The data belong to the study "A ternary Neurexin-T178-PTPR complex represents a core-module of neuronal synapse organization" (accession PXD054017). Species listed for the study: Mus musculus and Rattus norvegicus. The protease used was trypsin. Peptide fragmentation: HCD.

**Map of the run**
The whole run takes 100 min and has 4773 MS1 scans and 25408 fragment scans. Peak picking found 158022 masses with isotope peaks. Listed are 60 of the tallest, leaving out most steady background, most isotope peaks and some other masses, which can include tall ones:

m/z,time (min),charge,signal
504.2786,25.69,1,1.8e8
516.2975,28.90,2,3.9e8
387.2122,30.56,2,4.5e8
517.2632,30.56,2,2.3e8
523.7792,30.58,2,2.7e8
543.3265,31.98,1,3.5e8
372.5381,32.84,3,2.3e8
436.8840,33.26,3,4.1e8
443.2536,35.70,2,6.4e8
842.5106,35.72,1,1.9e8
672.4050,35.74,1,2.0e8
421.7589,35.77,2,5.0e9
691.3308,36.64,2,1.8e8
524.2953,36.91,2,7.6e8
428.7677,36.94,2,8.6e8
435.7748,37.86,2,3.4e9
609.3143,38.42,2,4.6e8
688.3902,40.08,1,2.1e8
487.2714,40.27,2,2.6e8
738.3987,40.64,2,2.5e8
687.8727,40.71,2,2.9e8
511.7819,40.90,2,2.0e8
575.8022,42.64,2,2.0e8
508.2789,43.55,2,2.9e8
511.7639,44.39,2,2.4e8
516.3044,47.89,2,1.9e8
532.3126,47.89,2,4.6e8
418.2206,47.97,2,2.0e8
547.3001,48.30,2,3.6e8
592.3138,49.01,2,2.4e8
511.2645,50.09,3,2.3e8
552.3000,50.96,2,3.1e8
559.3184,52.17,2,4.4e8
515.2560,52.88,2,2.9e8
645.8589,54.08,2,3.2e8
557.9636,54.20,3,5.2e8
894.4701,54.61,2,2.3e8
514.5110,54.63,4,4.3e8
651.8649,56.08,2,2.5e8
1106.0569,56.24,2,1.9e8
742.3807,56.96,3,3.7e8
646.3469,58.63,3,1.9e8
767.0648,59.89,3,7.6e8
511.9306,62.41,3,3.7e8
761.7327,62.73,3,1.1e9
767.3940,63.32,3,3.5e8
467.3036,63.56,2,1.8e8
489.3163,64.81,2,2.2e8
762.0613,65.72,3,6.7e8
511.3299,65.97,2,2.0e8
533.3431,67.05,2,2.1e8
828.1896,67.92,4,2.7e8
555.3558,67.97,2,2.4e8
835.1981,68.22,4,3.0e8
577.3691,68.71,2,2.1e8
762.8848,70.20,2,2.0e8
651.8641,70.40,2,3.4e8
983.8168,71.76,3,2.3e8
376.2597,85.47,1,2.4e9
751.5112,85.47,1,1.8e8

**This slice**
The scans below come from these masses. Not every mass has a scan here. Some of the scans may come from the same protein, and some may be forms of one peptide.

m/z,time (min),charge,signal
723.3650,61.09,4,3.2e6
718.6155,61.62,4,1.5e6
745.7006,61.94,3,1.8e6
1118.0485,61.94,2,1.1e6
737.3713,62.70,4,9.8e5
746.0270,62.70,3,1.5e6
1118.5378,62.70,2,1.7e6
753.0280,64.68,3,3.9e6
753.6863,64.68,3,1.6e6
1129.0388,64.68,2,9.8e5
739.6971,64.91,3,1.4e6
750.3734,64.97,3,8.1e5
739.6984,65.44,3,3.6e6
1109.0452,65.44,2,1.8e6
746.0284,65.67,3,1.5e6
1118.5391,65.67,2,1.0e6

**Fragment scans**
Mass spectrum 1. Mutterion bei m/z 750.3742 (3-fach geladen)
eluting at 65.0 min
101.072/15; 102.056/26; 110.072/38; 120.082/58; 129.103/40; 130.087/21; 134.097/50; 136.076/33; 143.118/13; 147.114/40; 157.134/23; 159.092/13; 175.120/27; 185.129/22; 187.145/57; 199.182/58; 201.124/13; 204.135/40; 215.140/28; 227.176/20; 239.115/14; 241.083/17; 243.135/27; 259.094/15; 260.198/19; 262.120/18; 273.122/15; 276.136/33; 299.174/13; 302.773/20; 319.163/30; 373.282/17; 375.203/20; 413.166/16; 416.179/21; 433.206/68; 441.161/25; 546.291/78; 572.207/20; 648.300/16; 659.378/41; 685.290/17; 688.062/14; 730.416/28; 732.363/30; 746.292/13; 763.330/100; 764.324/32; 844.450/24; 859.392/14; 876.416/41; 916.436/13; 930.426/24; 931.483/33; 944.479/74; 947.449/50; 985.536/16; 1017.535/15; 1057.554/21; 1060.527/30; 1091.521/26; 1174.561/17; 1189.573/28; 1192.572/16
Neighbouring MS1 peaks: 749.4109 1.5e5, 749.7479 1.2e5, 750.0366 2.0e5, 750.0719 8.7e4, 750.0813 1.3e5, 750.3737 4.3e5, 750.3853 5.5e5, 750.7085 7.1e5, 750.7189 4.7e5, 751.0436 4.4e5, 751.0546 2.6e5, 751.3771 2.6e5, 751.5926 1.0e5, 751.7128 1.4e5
First choice: unidentified

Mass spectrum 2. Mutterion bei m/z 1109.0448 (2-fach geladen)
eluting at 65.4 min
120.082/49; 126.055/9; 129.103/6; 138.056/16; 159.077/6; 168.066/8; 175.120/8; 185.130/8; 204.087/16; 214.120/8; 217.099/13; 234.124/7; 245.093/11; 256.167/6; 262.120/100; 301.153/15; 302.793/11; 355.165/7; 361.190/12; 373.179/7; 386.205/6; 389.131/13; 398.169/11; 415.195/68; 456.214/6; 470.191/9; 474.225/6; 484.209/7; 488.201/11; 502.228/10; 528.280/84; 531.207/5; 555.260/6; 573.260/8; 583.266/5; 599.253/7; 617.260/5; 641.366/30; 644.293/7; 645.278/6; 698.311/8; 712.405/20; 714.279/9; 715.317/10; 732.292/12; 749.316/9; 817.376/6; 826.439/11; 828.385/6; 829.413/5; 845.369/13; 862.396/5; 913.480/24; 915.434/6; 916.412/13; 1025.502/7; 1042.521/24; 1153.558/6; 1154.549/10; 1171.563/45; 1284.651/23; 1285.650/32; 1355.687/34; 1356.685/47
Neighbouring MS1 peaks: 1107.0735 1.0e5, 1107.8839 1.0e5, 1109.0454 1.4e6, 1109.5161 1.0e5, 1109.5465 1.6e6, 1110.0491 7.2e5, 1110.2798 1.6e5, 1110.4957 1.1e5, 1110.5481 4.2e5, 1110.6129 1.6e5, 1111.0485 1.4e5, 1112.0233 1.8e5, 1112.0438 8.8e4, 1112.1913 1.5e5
First choice: FNVGTDDIAIEESNAIIND[Dehydrated]GK
Conf.: fairly confident
From: Neurexin-1 (Nrxn1, Q63372, Rattus norvegicus)
Fragment matches: 120.08 is imm F | 129.10 is y1-H2O+ | 159.08 is internal-GT | 185.13 is internal-IA | 214.12 is internal-NV | 234.12 is a2+ | 245.09 is b2-NH3+ | 262.12 is b2+ | 301.15 is y3+ | 361.19 is b3+ | 386.21 is internal-SNAI | 389.13 is internal-GTDD | 398.17 is y4-NH3+ | 415.20 is y4+ | 502.23 is b5-NH3+ | 528.28 is y5+ | 617.26 is b6-NH3+ | 641.37 is y6+ | 712.41 is y7+ | 732.29 is b7-NH3+ | 749.32 is b7+ | 826.44 is y8+ | 845.37 is b8-NH3+ | 862.40 is b8+ | 913.48 is y9+ | 915.43 is b9-H2O+ | 916.41 is b9-NH3+ | 1025.50 is y10-NH3+ | 1042.52 is y10+ | 1153.56 is y11-H2O+ | 1154.55 is y11-NH3+ | 1171.56 is y11+ | 1284.65 is y12+ | 1285.65 is y12+ isotope | 1355.69 is y13+ | 1356.69 is y13+ isotope

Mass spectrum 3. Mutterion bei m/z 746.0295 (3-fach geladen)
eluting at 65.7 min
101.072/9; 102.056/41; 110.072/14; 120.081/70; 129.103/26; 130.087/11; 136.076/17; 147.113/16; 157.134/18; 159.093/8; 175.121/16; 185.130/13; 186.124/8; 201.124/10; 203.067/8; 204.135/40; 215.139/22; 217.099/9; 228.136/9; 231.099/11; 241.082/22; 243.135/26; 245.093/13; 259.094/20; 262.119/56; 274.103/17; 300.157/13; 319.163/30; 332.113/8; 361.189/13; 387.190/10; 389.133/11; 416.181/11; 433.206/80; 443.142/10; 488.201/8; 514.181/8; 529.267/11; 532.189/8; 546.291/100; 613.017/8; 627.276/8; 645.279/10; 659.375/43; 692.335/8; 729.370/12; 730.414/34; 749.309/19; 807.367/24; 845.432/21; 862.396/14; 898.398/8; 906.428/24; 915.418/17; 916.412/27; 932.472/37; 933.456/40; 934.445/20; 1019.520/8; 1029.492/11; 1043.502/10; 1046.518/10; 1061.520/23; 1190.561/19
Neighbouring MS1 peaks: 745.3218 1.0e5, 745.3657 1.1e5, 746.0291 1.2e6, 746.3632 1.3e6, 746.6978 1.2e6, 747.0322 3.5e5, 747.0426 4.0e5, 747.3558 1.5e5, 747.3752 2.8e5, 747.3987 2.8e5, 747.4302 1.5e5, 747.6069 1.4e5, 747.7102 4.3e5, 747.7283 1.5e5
Relative to scan 2, this peptide measures about 18.99 Da heavier. Shared peaks include scan 2's b2+, b3+, b7+ and b8+. Moved by the same mass: that scan's y8+ to 845.43, y9+ to 932.47, y10+ to 1061.52, y11+ to 1190.56.
First choice: FNVGTDDIAIEESN[Deamidated]AIINDGK
Conf.: confident
From: Neurexin-1 (Nrxn1, Q63372, Rattus norvegicus)
Fragment matches: 102.06 is imm E | 120.08 is imm F | 129.10 is y1-H2O+ | 130.09 is y1-NH3+ | 147.11 is y1+ | 157.13 is internal-IA-CO | 185.13 is internal-IA | 186.12 is y2-H2O+ | 203.07 is internal-SN[Deamidated] | 204.14 is y2+ | 215.14 is internal-IE-CO | 228.14 is internal-IN | 231.10 is internal-EE-CO | 241.08 is internal-EE-H2O | 243.14 is internal-IE | 245.09 is b2-NH3+ | 259.09 is internal-EE | 262.12 is b2+ | 274.10 is internal-GTD | 300.16 is internal-DIA | 319.16 is y3+ | 332.11 is internal-TDD | 361.19 is b3+ | 387.19 is internal-SN[Deamidated]AI | 389.13 is internal-GTDD | 416.18 is y4-NH3+ | 433.21 is y4+ | 529.27 is y5-NH3+ | 546.29 is y5+ | 659.38 is y6+ | 730.41 is y7+ | 749.31 is b7+ | 845.43 is y8+ | 862.40 is b8+ | 915.42 is b9-H2O+ | 916.41 is b9-NH3+ | 932.47 is y9+ | 1029.49 is b10-NH3+ | 1043.50 is y10-H2O+ | 1046.52 is b10+ | 1061.52 is y10+ | 1190.56 is y11+

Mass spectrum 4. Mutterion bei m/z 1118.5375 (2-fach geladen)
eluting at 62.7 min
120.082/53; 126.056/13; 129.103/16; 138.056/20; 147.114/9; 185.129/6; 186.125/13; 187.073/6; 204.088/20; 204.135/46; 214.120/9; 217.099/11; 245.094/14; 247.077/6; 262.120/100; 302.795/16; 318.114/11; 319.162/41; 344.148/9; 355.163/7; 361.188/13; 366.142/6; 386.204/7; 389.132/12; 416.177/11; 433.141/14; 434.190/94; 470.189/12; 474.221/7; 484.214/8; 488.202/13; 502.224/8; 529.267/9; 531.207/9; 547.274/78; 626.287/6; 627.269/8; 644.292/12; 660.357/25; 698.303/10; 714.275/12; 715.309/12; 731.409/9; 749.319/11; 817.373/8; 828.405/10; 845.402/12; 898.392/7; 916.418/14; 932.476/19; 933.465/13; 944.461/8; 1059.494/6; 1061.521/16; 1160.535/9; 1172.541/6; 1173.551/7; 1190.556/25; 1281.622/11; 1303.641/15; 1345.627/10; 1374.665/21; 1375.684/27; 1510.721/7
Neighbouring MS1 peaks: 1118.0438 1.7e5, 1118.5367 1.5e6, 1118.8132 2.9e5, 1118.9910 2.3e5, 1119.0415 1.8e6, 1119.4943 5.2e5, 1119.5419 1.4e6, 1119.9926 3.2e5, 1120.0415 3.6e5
Same neutral mass as scan 3, in a different charge state, but 3 min earlier. A modification may sit on another residue here, which would move the fragments between the two sites. Shared peaks include that scan's b3+, b7+, y1+, y2+, y3+, y9+, y10+ and y11+.
First choice: FNVGTDDIAIEESNAIIN[Deamidated]DGK
Conf.: confident
From: Neurexin-1 (Nrxn1, Q63372, Rattus norvegicus)
Fragment matches: 120.08 is imm F | 129.10 is y1-H2O+ | 147.11 is y1+ | 185.13 is internal-IA | 186.13 is y2-H2O+ | 204.14 is y2+ | 214.12 is internal-NV | 245.09 is b2-NH3+ | 262.12 is b2+ | 319.16 is y3+ | 344.15 is internal-DDI | 361.19 is b3+ | 386.20 is internal-SNAI | 389.13 is internal-GTDD | 416.18 is y4-H2O+ | 434.19 is y4+ | 529.27 is y5-H2O+ | 547.27 is y5+ | 660.36 is y6+ | 749.32 is b7+ | 828.41 is y8-NH3+ | 916.42 is b9-NH3+ | 932.48 is y9+ | 1061.52 is y10+ | 1172.54 is y11-H2O+ | 1173.55 is y11-H2O+ isotope | 1190.56 is y11+ | 1303.64 is y12+ | 1374.67 is y13+

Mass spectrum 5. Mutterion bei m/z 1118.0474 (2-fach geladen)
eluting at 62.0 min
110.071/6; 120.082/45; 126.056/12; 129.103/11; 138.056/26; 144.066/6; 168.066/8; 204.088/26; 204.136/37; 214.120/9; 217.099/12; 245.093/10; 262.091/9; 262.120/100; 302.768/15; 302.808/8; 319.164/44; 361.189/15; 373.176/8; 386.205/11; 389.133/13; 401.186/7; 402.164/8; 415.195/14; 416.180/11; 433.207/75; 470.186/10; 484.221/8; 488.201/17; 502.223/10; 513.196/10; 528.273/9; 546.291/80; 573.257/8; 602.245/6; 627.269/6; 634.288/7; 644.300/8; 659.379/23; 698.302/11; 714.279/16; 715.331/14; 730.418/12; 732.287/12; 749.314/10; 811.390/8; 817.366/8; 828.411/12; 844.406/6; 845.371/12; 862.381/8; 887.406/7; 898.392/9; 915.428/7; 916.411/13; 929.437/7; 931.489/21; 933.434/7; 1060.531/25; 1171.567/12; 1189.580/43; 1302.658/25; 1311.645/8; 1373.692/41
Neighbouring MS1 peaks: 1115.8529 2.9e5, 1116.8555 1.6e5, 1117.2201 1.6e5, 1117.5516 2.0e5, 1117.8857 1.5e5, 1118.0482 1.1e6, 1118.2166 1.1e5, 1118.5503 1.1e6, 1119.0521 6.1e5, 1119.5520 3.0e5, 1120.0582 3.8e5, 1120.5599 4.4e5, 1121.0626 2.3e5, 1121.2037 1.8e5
Against scan 4, the neutral mass is about 0.98 Da lighter. Shared peaks include scan 4's b2+, b3+, b7+, y2+ and y3+. Shifted by that mass: that scan's y4+ to 433.21, y5+ to 546.29, y6+ to 659.38, y9+ to 931.49, y10+ to 1060.53.
First choice: FNVGTDDIAIEESNAIINDGK
Conf.: confident
From: Neurexin-1 (Nrxn1, Q63372, Rattus norvegicus)
Fragment matches: 120.08 is imm F | 129.10 is y1-H2O+ | 204.14 is y2+ | 214.12 is internal-NV | 245.09 is b2-NH3+ | 262.12 is b2+ | 319.16 is y3+ | 361.19 is b3+ | 373.18 is internal-VGTD | 386.21 is internal-SNAI | 389.13 is internal-GTDD | 401.19 is b4-NH3+ | 402.16 is internal-ESNA | 415.20 is y4-H2O+ | 416.18 is y4-NH3+ | 433.21 is y4+ | 528.27 is y5-H2O+ | 546.29 is y5+ | 634.29 is b6+ | 659.38 is y6+ | 730.42 is y7+ | 732.29 is b7-NH3+ | 749.31 is b7+ | 845.37 is b8-NH3+ | 915.43 is b9-H2O+ | 916.41 is b9-NH3+ | 929.44 is y18-NH3++ | 931.49 is y9+ | 933.43 is b9+ | 1060.53 is y10+ | 1171.57 is y11-H2O+ | 1189.58 is y11+ | 1302.66 is y12+ | 1373.69 is y13+

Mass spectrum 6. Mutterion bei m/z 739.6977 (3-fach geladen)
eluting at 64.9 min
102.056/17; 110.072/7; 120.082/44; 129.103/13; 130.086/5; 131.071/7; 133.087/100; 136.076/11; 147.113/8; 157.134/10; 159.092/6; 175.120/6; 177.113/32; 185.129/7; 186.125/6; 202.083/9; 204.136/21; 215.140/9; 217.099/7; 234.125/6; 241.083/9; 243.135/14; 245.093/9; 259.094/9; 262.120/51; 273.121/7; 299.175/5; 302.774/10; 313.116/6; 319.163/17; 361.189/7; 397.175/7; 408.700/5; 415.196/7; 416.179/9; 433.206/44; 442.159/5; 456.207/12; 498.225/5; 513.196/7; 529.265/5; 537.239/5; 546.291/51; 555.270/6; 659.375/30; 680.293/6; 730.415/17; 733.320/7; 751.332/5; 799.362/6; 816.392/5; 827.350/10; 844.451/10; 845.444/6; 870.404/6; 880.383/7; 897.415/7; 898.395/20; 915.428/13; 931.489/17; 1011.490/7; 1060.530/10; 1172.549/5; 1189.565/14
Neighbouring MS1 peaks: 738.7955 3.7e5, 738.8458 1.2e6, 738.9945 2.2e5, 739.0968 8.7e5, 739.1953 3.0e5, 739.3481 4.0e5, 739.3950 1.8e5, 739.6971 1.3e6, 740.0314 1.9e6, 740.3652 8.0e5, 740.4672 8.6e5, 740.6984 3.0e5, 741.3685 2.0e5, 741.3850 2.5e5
First choice: FNVGTD[Dehydrated]DIAIEESNAIINDGK
Conf.: doubtful
Close rivals: FNVGTDD[Dehydrated]IAIEESNAIINDGK (doubtful); FNVGT[Dehydrated]DDIAIEESNAIINDGK (doubtful)
Localization is not certain.
From: Neurexin-1 (Nrxn1, Q63372, Rattus norvegicus)
Fragment matches for the leading candidate: 102.06 is imm E | 120.08 is imm F | 129.10 is y1-H2O+ | 130.09 is y1-NH3+ | 147.11 is y1+ | 157.13 is internal-IA-CO | 185.13 is internal-IA | 186.13 is y2-H2O+ | 202.08 is internal-SN | 204.14 is y2+ | 215.14 is internal-IE-CO | 234.13 is a2+ | 241.08 is internal-EE-H2O | 243.14 is internal-IE | 245.09 is b2-NH3+ | 259.09 is internal-EE | 262.12 is b2+ | 273.12 is internal-SNA | 299.18 is internal-NAI | 319.16 is y3+ | 361.19 is b3+ | 397.18 is internal-D[Dehydrated]DIA | 415.20 is y4-H2O+ | 416.18 is y4-NH3+ | 433.21 is y4+ | 529.27 is y5-NH3+ | 546.29 is y5+ | 659.38 is y6+ | 730.42 is y7+ | 844.45 is y8+ | 897.42 is b9-H2O+ | 898.40 is b9-NH3+ | 915.43 is b9+ | 931.49 is y9+ | 1011.49 is b10-NH3+ | 1060.53 is y10+ | 1172.55 is y11-NH3+ | 1189.57 is y11+

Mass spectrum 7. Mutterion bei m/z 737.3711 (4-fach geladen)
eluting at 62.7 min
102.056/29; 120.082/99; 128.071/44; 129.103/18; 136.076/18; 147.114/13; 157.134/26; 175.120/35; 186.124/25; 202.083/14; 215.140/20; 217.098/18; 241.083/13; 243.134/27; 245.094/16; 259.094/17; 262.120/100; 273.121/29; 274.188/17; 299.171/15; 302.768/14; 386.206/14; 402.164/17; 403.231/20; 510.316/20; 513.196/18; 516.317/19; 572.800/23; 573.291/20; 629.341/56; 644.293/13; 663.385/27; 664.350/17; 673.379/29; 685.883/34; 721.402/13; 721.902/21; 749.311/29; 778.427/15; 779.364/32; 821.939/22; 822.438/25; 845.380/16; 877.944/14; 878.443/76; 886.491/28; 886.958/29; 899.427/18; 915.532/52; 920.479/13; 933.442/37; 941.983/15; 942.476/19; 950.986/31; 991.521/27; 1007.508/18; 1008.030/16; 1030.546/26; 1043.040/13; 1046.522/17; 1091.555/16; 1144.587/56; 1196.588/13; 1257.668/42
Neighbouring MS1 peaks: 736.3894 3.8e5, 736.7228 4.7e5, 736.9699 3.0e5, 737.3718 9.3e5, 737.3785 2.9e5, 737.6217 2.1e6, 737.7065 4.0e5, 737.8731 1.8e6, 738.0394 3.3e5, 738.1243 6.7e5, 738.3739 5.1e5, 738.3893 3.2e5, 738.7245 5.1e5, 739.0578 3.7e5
Compared with scan 5, this peptide measures about 711.38 Da heavier. Recurring here: that scan's b2+, b7+ and b9+. Moved by the same mass: that scan's y2+ to 915.53 (y7+ here), y3+ to 1030.55 (y8+ here), y4+ to 1144.59 (y9+ here), y5+ to 1257.67 (y10+ here).
First choice: FNVGTDDIAIEESNAIINDGK[Carbamidomethyl]YHVVR
Conf.: leaning
From: Neurexin-1 (Nrxn1, Q63372, Rattus norvegicus), if the peptide is right
Fragment matches: 102.06 is imm E | 120.08 is imm F | 136.08 is imm Y | 175.12 is y1+ | 202.08 is internal-SN | 215.14 is internal-IE-CO | 241.08 is internal-EE-H2O | 243.13 is internal-IE | 245.09 is b2-NH3+ | 259.09 is internal-EE | 262.12 is b2+ | 273.12 is internal-SNA | 274.19 is y2+ | 299.17 is internal-NAI | 386.21 is internal-SNAI | 402.16 is internal-ESNA | 510.32 is y4+ | 572.80 is y9++ | 629.34 is y10++ | 673.38 is y5+ | 685.88 is y11++ | 721.40 is y12++ | 721.90 is y12++ isotope | 749.31 is b7+ | 778.43 is y13++ | 821.94 is y14++ | 822.44 is y14++ isotope | 845.38 is b8-NH3+ | 877.94 is y15-NH3++ | 915.53 is y7+ | 933.44 is b9+ | 941.98 is y16-H2O++ | 942.48 is y16-NH3++ | 950.99 is y16++ | 1030.55 is y8+ | 1043.04 is y18++ | 1046.52 is b10+ | 1144.59 is y9+ | 1257.67 is y10+

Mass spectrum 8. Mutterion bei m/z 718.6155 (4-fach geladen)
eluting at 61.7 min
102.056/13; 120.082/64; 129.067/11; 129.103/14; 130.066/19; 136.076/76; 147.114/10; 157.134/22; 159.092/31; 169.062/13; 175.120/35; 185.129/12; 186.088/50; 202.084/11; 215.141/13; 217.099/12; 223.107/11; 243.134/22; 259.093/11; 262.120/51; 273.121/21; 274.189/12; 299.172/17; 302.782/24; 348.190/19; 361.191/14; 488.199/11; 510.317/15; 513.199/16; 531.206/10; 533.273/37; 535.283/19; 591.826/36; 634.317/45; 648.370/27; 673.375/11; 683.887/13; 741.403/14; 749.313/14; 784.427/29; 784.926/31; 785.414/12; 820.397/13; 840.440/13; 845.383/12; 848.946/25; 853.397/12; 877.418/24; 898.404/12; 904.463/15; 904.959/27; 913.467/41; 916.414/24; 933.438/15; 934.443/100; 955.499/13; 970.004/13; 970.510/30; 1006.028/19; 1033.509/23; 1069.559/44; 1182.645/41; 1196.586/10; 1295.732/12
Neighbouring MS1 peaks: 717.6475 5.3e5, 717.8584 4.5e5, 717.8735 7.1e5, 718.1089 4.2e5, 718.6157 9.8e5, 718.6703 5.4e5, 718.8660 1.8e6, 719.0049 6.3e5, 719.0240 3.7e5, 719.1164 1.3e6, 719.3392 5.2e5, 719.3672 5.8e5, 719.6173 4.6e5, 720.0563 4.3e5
Against scan 2, the neutral mass is about 654.36 Da heavier. Recurring here: that scan's b2+, b3+ and b7+. Shifted by that mass: that scan's y4+ to 1069.56 (y9+ here), y5+ to 1182.65 (y10+ here), y6+ to 1295.73 (y11+ here).
First choice: FNVGTDDIAIEESNAIIND[Dehydrated]GKYHVVR
Conf.: fairly confident
From: Neurexin-1 (Nrxn1, Q63372, Rattus norvegicus)
Fragment matches: 102.06 is imm E | 120.08 is imm F | 136.08 is imm Y | 157.13 is internal-IA-CO | 175.12 is y1+ | 185.13 is internal-IA | 186.09 is internal-NA | 202.08 is internal-SN | 215.14 is internal-IE-CO | 243.13 is internal-IE | 259.09 is internal-EE | 262.12 is b2+ | 273.12 is internal-SNA | 274.19 is y2+ | 299.17 is internal-NAI | 361.19 is b3+ | 510.32 is y4+ | 535.28 is y9++ | 591.83 is y10++ | 648.37 is y11++ | 673.38 is y5+ | 683.89 is y12++ | 749.31 is b7+ | 784.43 is y14++ | 784.93 is y14++ isotope | 840.44 is y15-NH3++ | 848.95 is y15++ | 904.46 is y16-H2O++ | 904.96 is y16-NH3++ | 913.47 is y16++ | 916.41 is b9-NH3+ | 933.44 is b9+ | 970.00 is y17++ | 1069.56 is y9+ | 1182.65 is y10+ | 1295.73 is y11+

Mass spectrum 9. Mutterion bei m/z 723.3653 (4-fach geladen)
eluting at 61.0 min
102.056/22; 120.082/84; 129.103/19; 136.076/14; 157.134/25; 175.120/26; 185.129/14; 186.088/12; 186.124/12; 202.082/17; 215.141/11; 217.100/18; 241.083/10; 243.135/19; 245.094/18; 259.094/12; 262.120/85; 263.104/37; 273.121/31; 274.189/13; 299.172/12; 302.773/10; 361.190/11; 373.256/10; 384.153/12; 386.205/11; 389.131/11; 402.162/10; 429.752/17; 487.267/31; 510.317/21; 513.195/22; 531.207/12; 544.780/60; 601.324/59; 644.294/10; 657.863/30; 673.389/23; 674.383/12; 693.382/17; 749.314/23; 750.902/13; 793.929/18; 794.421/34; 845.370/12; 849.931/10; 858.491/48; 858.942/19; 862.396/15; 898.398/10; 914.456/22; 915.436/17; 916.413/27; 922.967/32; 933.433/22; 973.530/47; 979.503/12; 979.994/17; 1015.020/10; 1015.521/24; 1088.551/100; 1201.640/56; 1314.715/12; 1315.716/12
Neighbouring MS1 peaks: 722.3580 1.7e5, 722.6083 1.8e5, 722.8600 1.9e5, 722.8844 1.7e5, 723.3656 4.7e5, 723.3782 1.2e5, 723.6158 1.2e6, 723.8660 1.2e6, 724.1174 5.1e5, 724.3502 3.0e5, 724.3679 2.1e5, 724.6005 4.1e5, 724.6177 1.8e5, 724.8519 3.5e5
Compared with scan 3, the neutral mass is about 654.37 Da heavier. Shared peaks include that scan's b2+, b3+, b7+ and b8+. Moved by the same mass: scan 3's y2+ to 858.49 (y7+ here), y3+ to 973.53 (y8+ here).
First choice: FNVGTDDIAIEESNAIIN[Deamidated]DGKYHVVR
Conf.: confident
From: Neurexin-1 (Nrxn1, Q63372, Rattus norvegicus)
Fragment matches: 102.06 is imm E | 120.08 is imm F | 136.08 is imm Y | 157.13 is internal-IA-CO | 175.12 is y1+ | 185.13 is internal-IA | 186.09 is internal-NA | 186.12 is internal-GK | 202.08 is internal-SN | 215.14 is internal-IE-CO | 241.08 is internal-EE-H2O | 243.14 is internal-IE | 245.09 is b2-NH3+ | 259.09 is internal-EE | 262.12 is b2+ | 273.12 is internal-SNA | 274.19 is y2+ | 299.17 is internal-NAI | 361.19 is b3+ | 373.26 is y3+ | 386.21 is internal-SNAI | 389.13 is internal-GTDD | 402.16 is internal-ESNA | 429.75 is y7++ | 487.27 is y8++ | 510.32 is y4+ | 544.78 is y9++ | 601.32 is y10++ | 657.86 is y11++ | 673.39 is y5+ | 693.38 is y12++ | 749.31 is b7+ | 793.93 is y14++ | 845.37 is b8-NH3+ | 849.93 is y15-NH3++ | 858.49 is y7+ | 862.40 is b8+ | 914.46 is y16-NH3++ | 915.44 is b9-H2O+ | 916.41 is b9-NH3+ | 922.97 is y16++ | 933.43 is b9+ | 973.53 is y8+ | 979.50 is y17++ | 1015.02 is y18++ | 1088.55 is y9+ | 1201.64 is y10+ | 1314.72 is y11+ | 1315.72 is y11+ isotope

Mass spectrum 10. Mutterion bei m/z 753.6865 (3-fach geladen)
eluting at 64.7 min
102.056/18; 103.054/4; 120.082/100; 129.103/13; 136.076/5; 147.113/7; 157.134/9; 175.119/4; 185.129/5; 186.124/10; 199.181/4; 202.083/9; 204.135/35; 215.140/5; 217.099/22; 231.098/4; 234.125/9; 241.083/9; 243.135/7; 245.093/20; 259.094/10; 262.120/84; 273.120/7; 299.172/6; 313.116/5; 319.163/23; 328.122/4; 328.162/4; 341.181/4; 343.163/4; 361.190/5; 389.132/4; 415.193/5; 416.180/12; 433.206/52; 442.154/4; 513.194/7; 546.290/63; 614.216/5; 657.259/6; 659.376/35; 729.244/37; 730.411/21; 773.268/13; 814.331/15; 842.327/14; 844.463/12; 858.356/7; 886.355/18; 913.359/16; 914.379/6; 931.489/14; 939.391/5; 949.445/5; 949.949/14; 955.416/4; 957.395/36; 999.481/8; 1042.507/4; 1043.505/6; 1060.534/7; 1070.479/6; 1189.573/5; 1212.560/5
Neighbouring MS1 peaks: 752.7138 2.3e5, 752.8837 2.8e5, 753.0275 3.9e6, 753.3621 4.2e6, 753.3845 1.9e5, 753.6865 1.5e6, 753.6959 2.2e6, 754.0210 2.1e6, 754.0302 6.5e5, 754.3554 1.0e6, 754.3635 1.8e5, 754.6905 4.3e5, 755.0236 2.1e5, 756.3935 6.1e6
Relative to scan 5, this peptide measures about 23.96 Da heavier. Recurring here: scan 5's y3+, y4+, y5+, y6+, y7+, y9+, y10+ and y11+. Shifted by that mass: scan 5's b7+ to 773.27, b9+ to 957.40.
First choice: FNVGTDDIAIEESNAIINDGK + an aluminium ion in place of three protons (+23.958 Da) (site open)
Conf.: fairly confident
From: Neurexin-1 (Nrxn1, Q63372, Rattus norvegicus)
Fragment matches: 102.06 is imm E | 120.08 is imm F | 129.10 is y1-H2O+ | 147.11 is y1+ | 157.13 is internal-IA-CO | 185.13 is internal-IA | 186.12 is y2-H2O+ | 202.08 is internal-SN | 204.14 is y2+ | 215.14 is internal-IE-CO | 231.10 is internal-EE-CO | 234.13 is a2+ | 241.08 is internal-EE-H2O | 243.14 is internal-IE | 245.09 is b2-NH3+ | 259.09 is internal-EE | 262.12 is b2+ | 273.12 is internal-SNA | 299.17 is internal-NAI | 319.16 is y3+ | 343.16 is internal-IND | 361.19 is b3+ | 415.19 is y4-H2O+ | 416.18 is y4-NH3+ | 433.21 is y4+ | 546.29 is y5+ | 659.38 is y6+ | 730.41 is y7+ | 773.27 is b7+ | 844.46 is y8+ | 858.36 is a8+ | 886.36 is b8+ | 931.49 is y9+ | 939.39 is b9-H2O+ | 957.40 is b9+ | 1043.51 is y10-NH3+ | 1060.53 is y10+ | 1070.48 is b10+ | 1189.57 is y11+

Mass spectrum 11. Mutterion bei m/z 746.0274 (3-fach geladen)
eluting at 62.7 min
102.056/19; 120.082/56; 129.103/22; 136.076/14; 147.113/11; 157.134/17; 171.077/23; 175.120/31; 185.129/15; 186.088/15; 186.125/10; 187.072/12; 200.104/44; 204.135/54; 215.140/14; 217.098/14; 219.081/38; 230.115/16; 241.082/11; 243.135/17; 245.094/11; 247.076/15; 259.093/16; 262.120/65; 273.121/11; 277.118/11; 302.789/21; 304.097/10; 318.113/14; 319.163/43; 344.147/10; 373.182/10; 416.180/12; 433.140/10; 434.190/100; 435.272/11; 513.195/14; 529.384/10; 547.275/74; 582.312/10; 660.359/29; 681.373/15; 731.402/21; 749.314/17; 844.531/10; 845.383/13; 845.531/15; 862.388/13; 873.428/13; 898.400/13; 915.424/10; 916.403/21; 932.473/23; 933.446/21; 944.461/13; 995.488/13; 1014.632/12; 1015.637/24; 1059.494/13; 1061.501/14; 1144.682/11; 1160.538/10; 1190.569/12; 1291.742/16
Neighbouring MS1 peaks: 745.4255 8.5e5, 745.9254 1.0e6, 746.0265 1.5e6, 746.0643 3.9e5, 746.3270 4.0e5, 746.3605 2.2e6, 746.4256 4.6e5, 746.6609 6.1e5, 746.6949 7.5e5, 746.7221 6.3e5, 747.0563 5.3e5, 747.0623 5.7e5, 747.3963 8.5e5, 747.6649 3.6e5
The same neutral mass as scan 4, in a different charge state and at about the same time. Recurring here: scan 4's y1+, y2+, y3+, y4+, y5+, y6+, y9+ and y11+.
First choice: FNVGTDDIAIEESNAIIN[Deamidated]DGK
Conf.: confident
From: Neurexin-1 (Nrxn1, Q63372, Rattus norvegicus)
Fragment matches: 102.06 is imm E | 120.08 is imm F | 129.10 is y1-H2O+ | 147.11 is y1+ | 157.13 is internal-IA-CO | 185.13 is internal-IA | 186.09 is internal-NA | 186.13 is y2-H2O+ | 204.14 is y2+ | 215.14 is internal-IE-CO | 241.08 is internal-EE-H2O | 243.14 is internal-IE | 245.09 is b2-NH3+ | 259.09 is internal-EE | 262.12 is b2+ | 273.12 is internal-SNA | 319.16 is y3+ | 344.15 is internal-DDI | 416.18 is y4-H2O+ | 434.19 is y4+ | 547.28 is y5+ | 660.36 is y6+ | 731.40 is y7+ | 749.31 is b7+ | 915.42 is b9-H2O+ | 916.40 is b9-NH3+ | 932.47 is y9+ | 1190.57 is y11+

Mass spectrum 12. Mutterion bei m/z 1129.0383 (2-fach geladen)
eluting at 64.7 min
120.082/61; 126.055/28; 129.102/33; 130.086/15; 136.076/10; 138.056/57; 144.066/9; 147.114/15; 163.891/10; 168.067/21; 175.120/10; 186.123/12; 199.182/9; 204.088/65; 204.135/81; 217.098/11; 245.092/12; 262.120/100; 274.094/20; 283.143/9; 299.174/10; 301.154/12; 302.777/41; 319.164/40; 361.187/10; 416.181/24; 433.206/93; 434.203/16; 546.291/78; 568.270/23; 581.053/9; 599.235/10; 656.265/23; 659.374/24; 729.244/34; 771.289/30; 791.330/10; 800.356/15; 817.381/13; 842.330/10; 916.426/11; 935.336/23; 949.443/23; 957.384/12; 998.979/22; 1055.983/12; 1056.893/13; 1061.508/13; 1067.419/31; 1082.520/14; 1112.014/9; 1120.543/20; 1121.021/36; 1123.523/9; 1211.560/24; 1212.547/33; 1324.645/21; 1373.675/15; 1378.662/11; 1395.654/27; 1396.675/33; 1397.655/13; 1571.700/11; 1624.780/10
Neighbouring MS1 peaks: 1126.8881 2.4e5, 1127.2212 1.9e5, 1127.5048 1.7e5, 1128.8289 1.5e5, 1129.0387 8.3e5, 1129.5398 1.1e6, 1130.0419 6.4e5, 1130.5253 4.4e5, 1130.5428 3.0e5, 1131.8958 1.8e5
Compared with scan 5, this peptide measures about 21.98 Da heavier. The peaks in common include that scan's b2+, b3+, y2+, y3+, y4+, y5+ and y6+. Moved by the same mass: that scan's y10+ to 1082.52, y11+ to 1211.56, y12+ to 1324.65.
First choice: FNVGTDDIAIEESNAIINDGK, carrying a sodium ion in place of a proton (+21.982 Da) at an undetermined site
Conf.: fairly confident
From: Neurexin-1 (Nrxn1, Q63372, Rattus norvegicus)
Fragment matches: 120.08 is imm F | 129.10 is y1-H2O+ | 130.09 is y1-NH3+ | 147.11 is y1+ | 186.12 is y2-H2O+ | 204.14 is y2+ | 245.09 is b2-NH3+ | 262.12 is b2+ | 299.17 is internal-NAI | 301.15 is y3-H2O+ | 319.16 is y3+ | 361.19 is b3+ | 416.18 is y4-NH3+ | 433.21 is y4+ | 546.29 is y5+ | 659.37 is y6+ | 1082.52 is y10+ | 1211.56 is y11+ | 1324.65 is y12+ | 1378.66 is y13-NH3+

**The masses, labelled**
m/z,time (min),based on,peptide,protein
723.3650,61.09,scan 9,FNVGTDDIAIEESNAIIN[Deamidated]DGKYHVVR,Nrxn1
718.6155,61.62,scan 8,FNVGTDDIAIEESNAIIND[Dehydrated]GKYHVVR,Nrxn1
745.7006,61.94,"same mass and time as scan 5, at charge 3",FNVGTDDIAIEESNAIINDGK,Nrxn1
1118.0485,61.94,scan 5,FNVGTDDIAIEESNAIINDGK,Nrxn1
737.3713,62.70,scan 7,FNVGTDDIAIEESNAIINDGK[Carbamidomethyl]YHVVR (uncertain),"Nrxn1, if the peptide is right"
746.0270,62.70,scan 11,FNVGTDDIAIEESNAIIN[Deamidated]DGK,Nrxn1
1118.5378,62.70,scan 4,FNVGTDDIAIEESNAIIN[Deamidated]DGK,Nrxn1
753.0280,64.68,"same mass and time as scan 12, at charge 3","FNVGTDDIAIEESNAIINDGK and a sodium ion in place of a proton (+21.982 Da), position not fixed by the fragments",Nrxn1
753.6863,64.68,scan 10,"FNVGTDDIAIEESNAIINDGK, carrying an aluminium ion in place of three protons (+23.958 Da) at an undetermined site",Nrxn1
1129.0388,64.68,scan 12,FNVGTDDIAIEESNAIINDGK with a sodium ion in place of a proton (+21.982 Da) (unlocalised),Nrxn1
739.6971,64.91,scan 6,FNVGTD[Dehydrated]DIAIEESNAIINDGK (site uncertain),Nrxn1
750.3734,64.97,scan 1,no label,-
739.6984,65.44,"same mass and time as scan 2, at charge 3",FNVGTDDIAIEESNAIIND[Dehydrated]GK,Nrxn1
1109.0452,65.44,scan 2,FNVGTDDIAIEESNAIIND[Dehydrated]GK,Nrxn1
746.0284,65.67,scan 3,FNVGTDDIAIEESN[Deamidated]AIINDGK,Nrxn1
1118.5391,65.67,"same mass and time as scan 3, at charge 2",FNVGTDDIAIEESN[Deamidated]AIINDGK,Nrxn1

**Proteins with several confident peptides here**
- Scans 2, 3, 4, 5, 6, 8, 9, 10, 11 and 12: 2 peptides of Neurexin-1 (Nrxn1, Q63372, Rattus norvegicus). These scans cover residues 1214-1239 of its 1530 residues. Scan 7 may belong here too.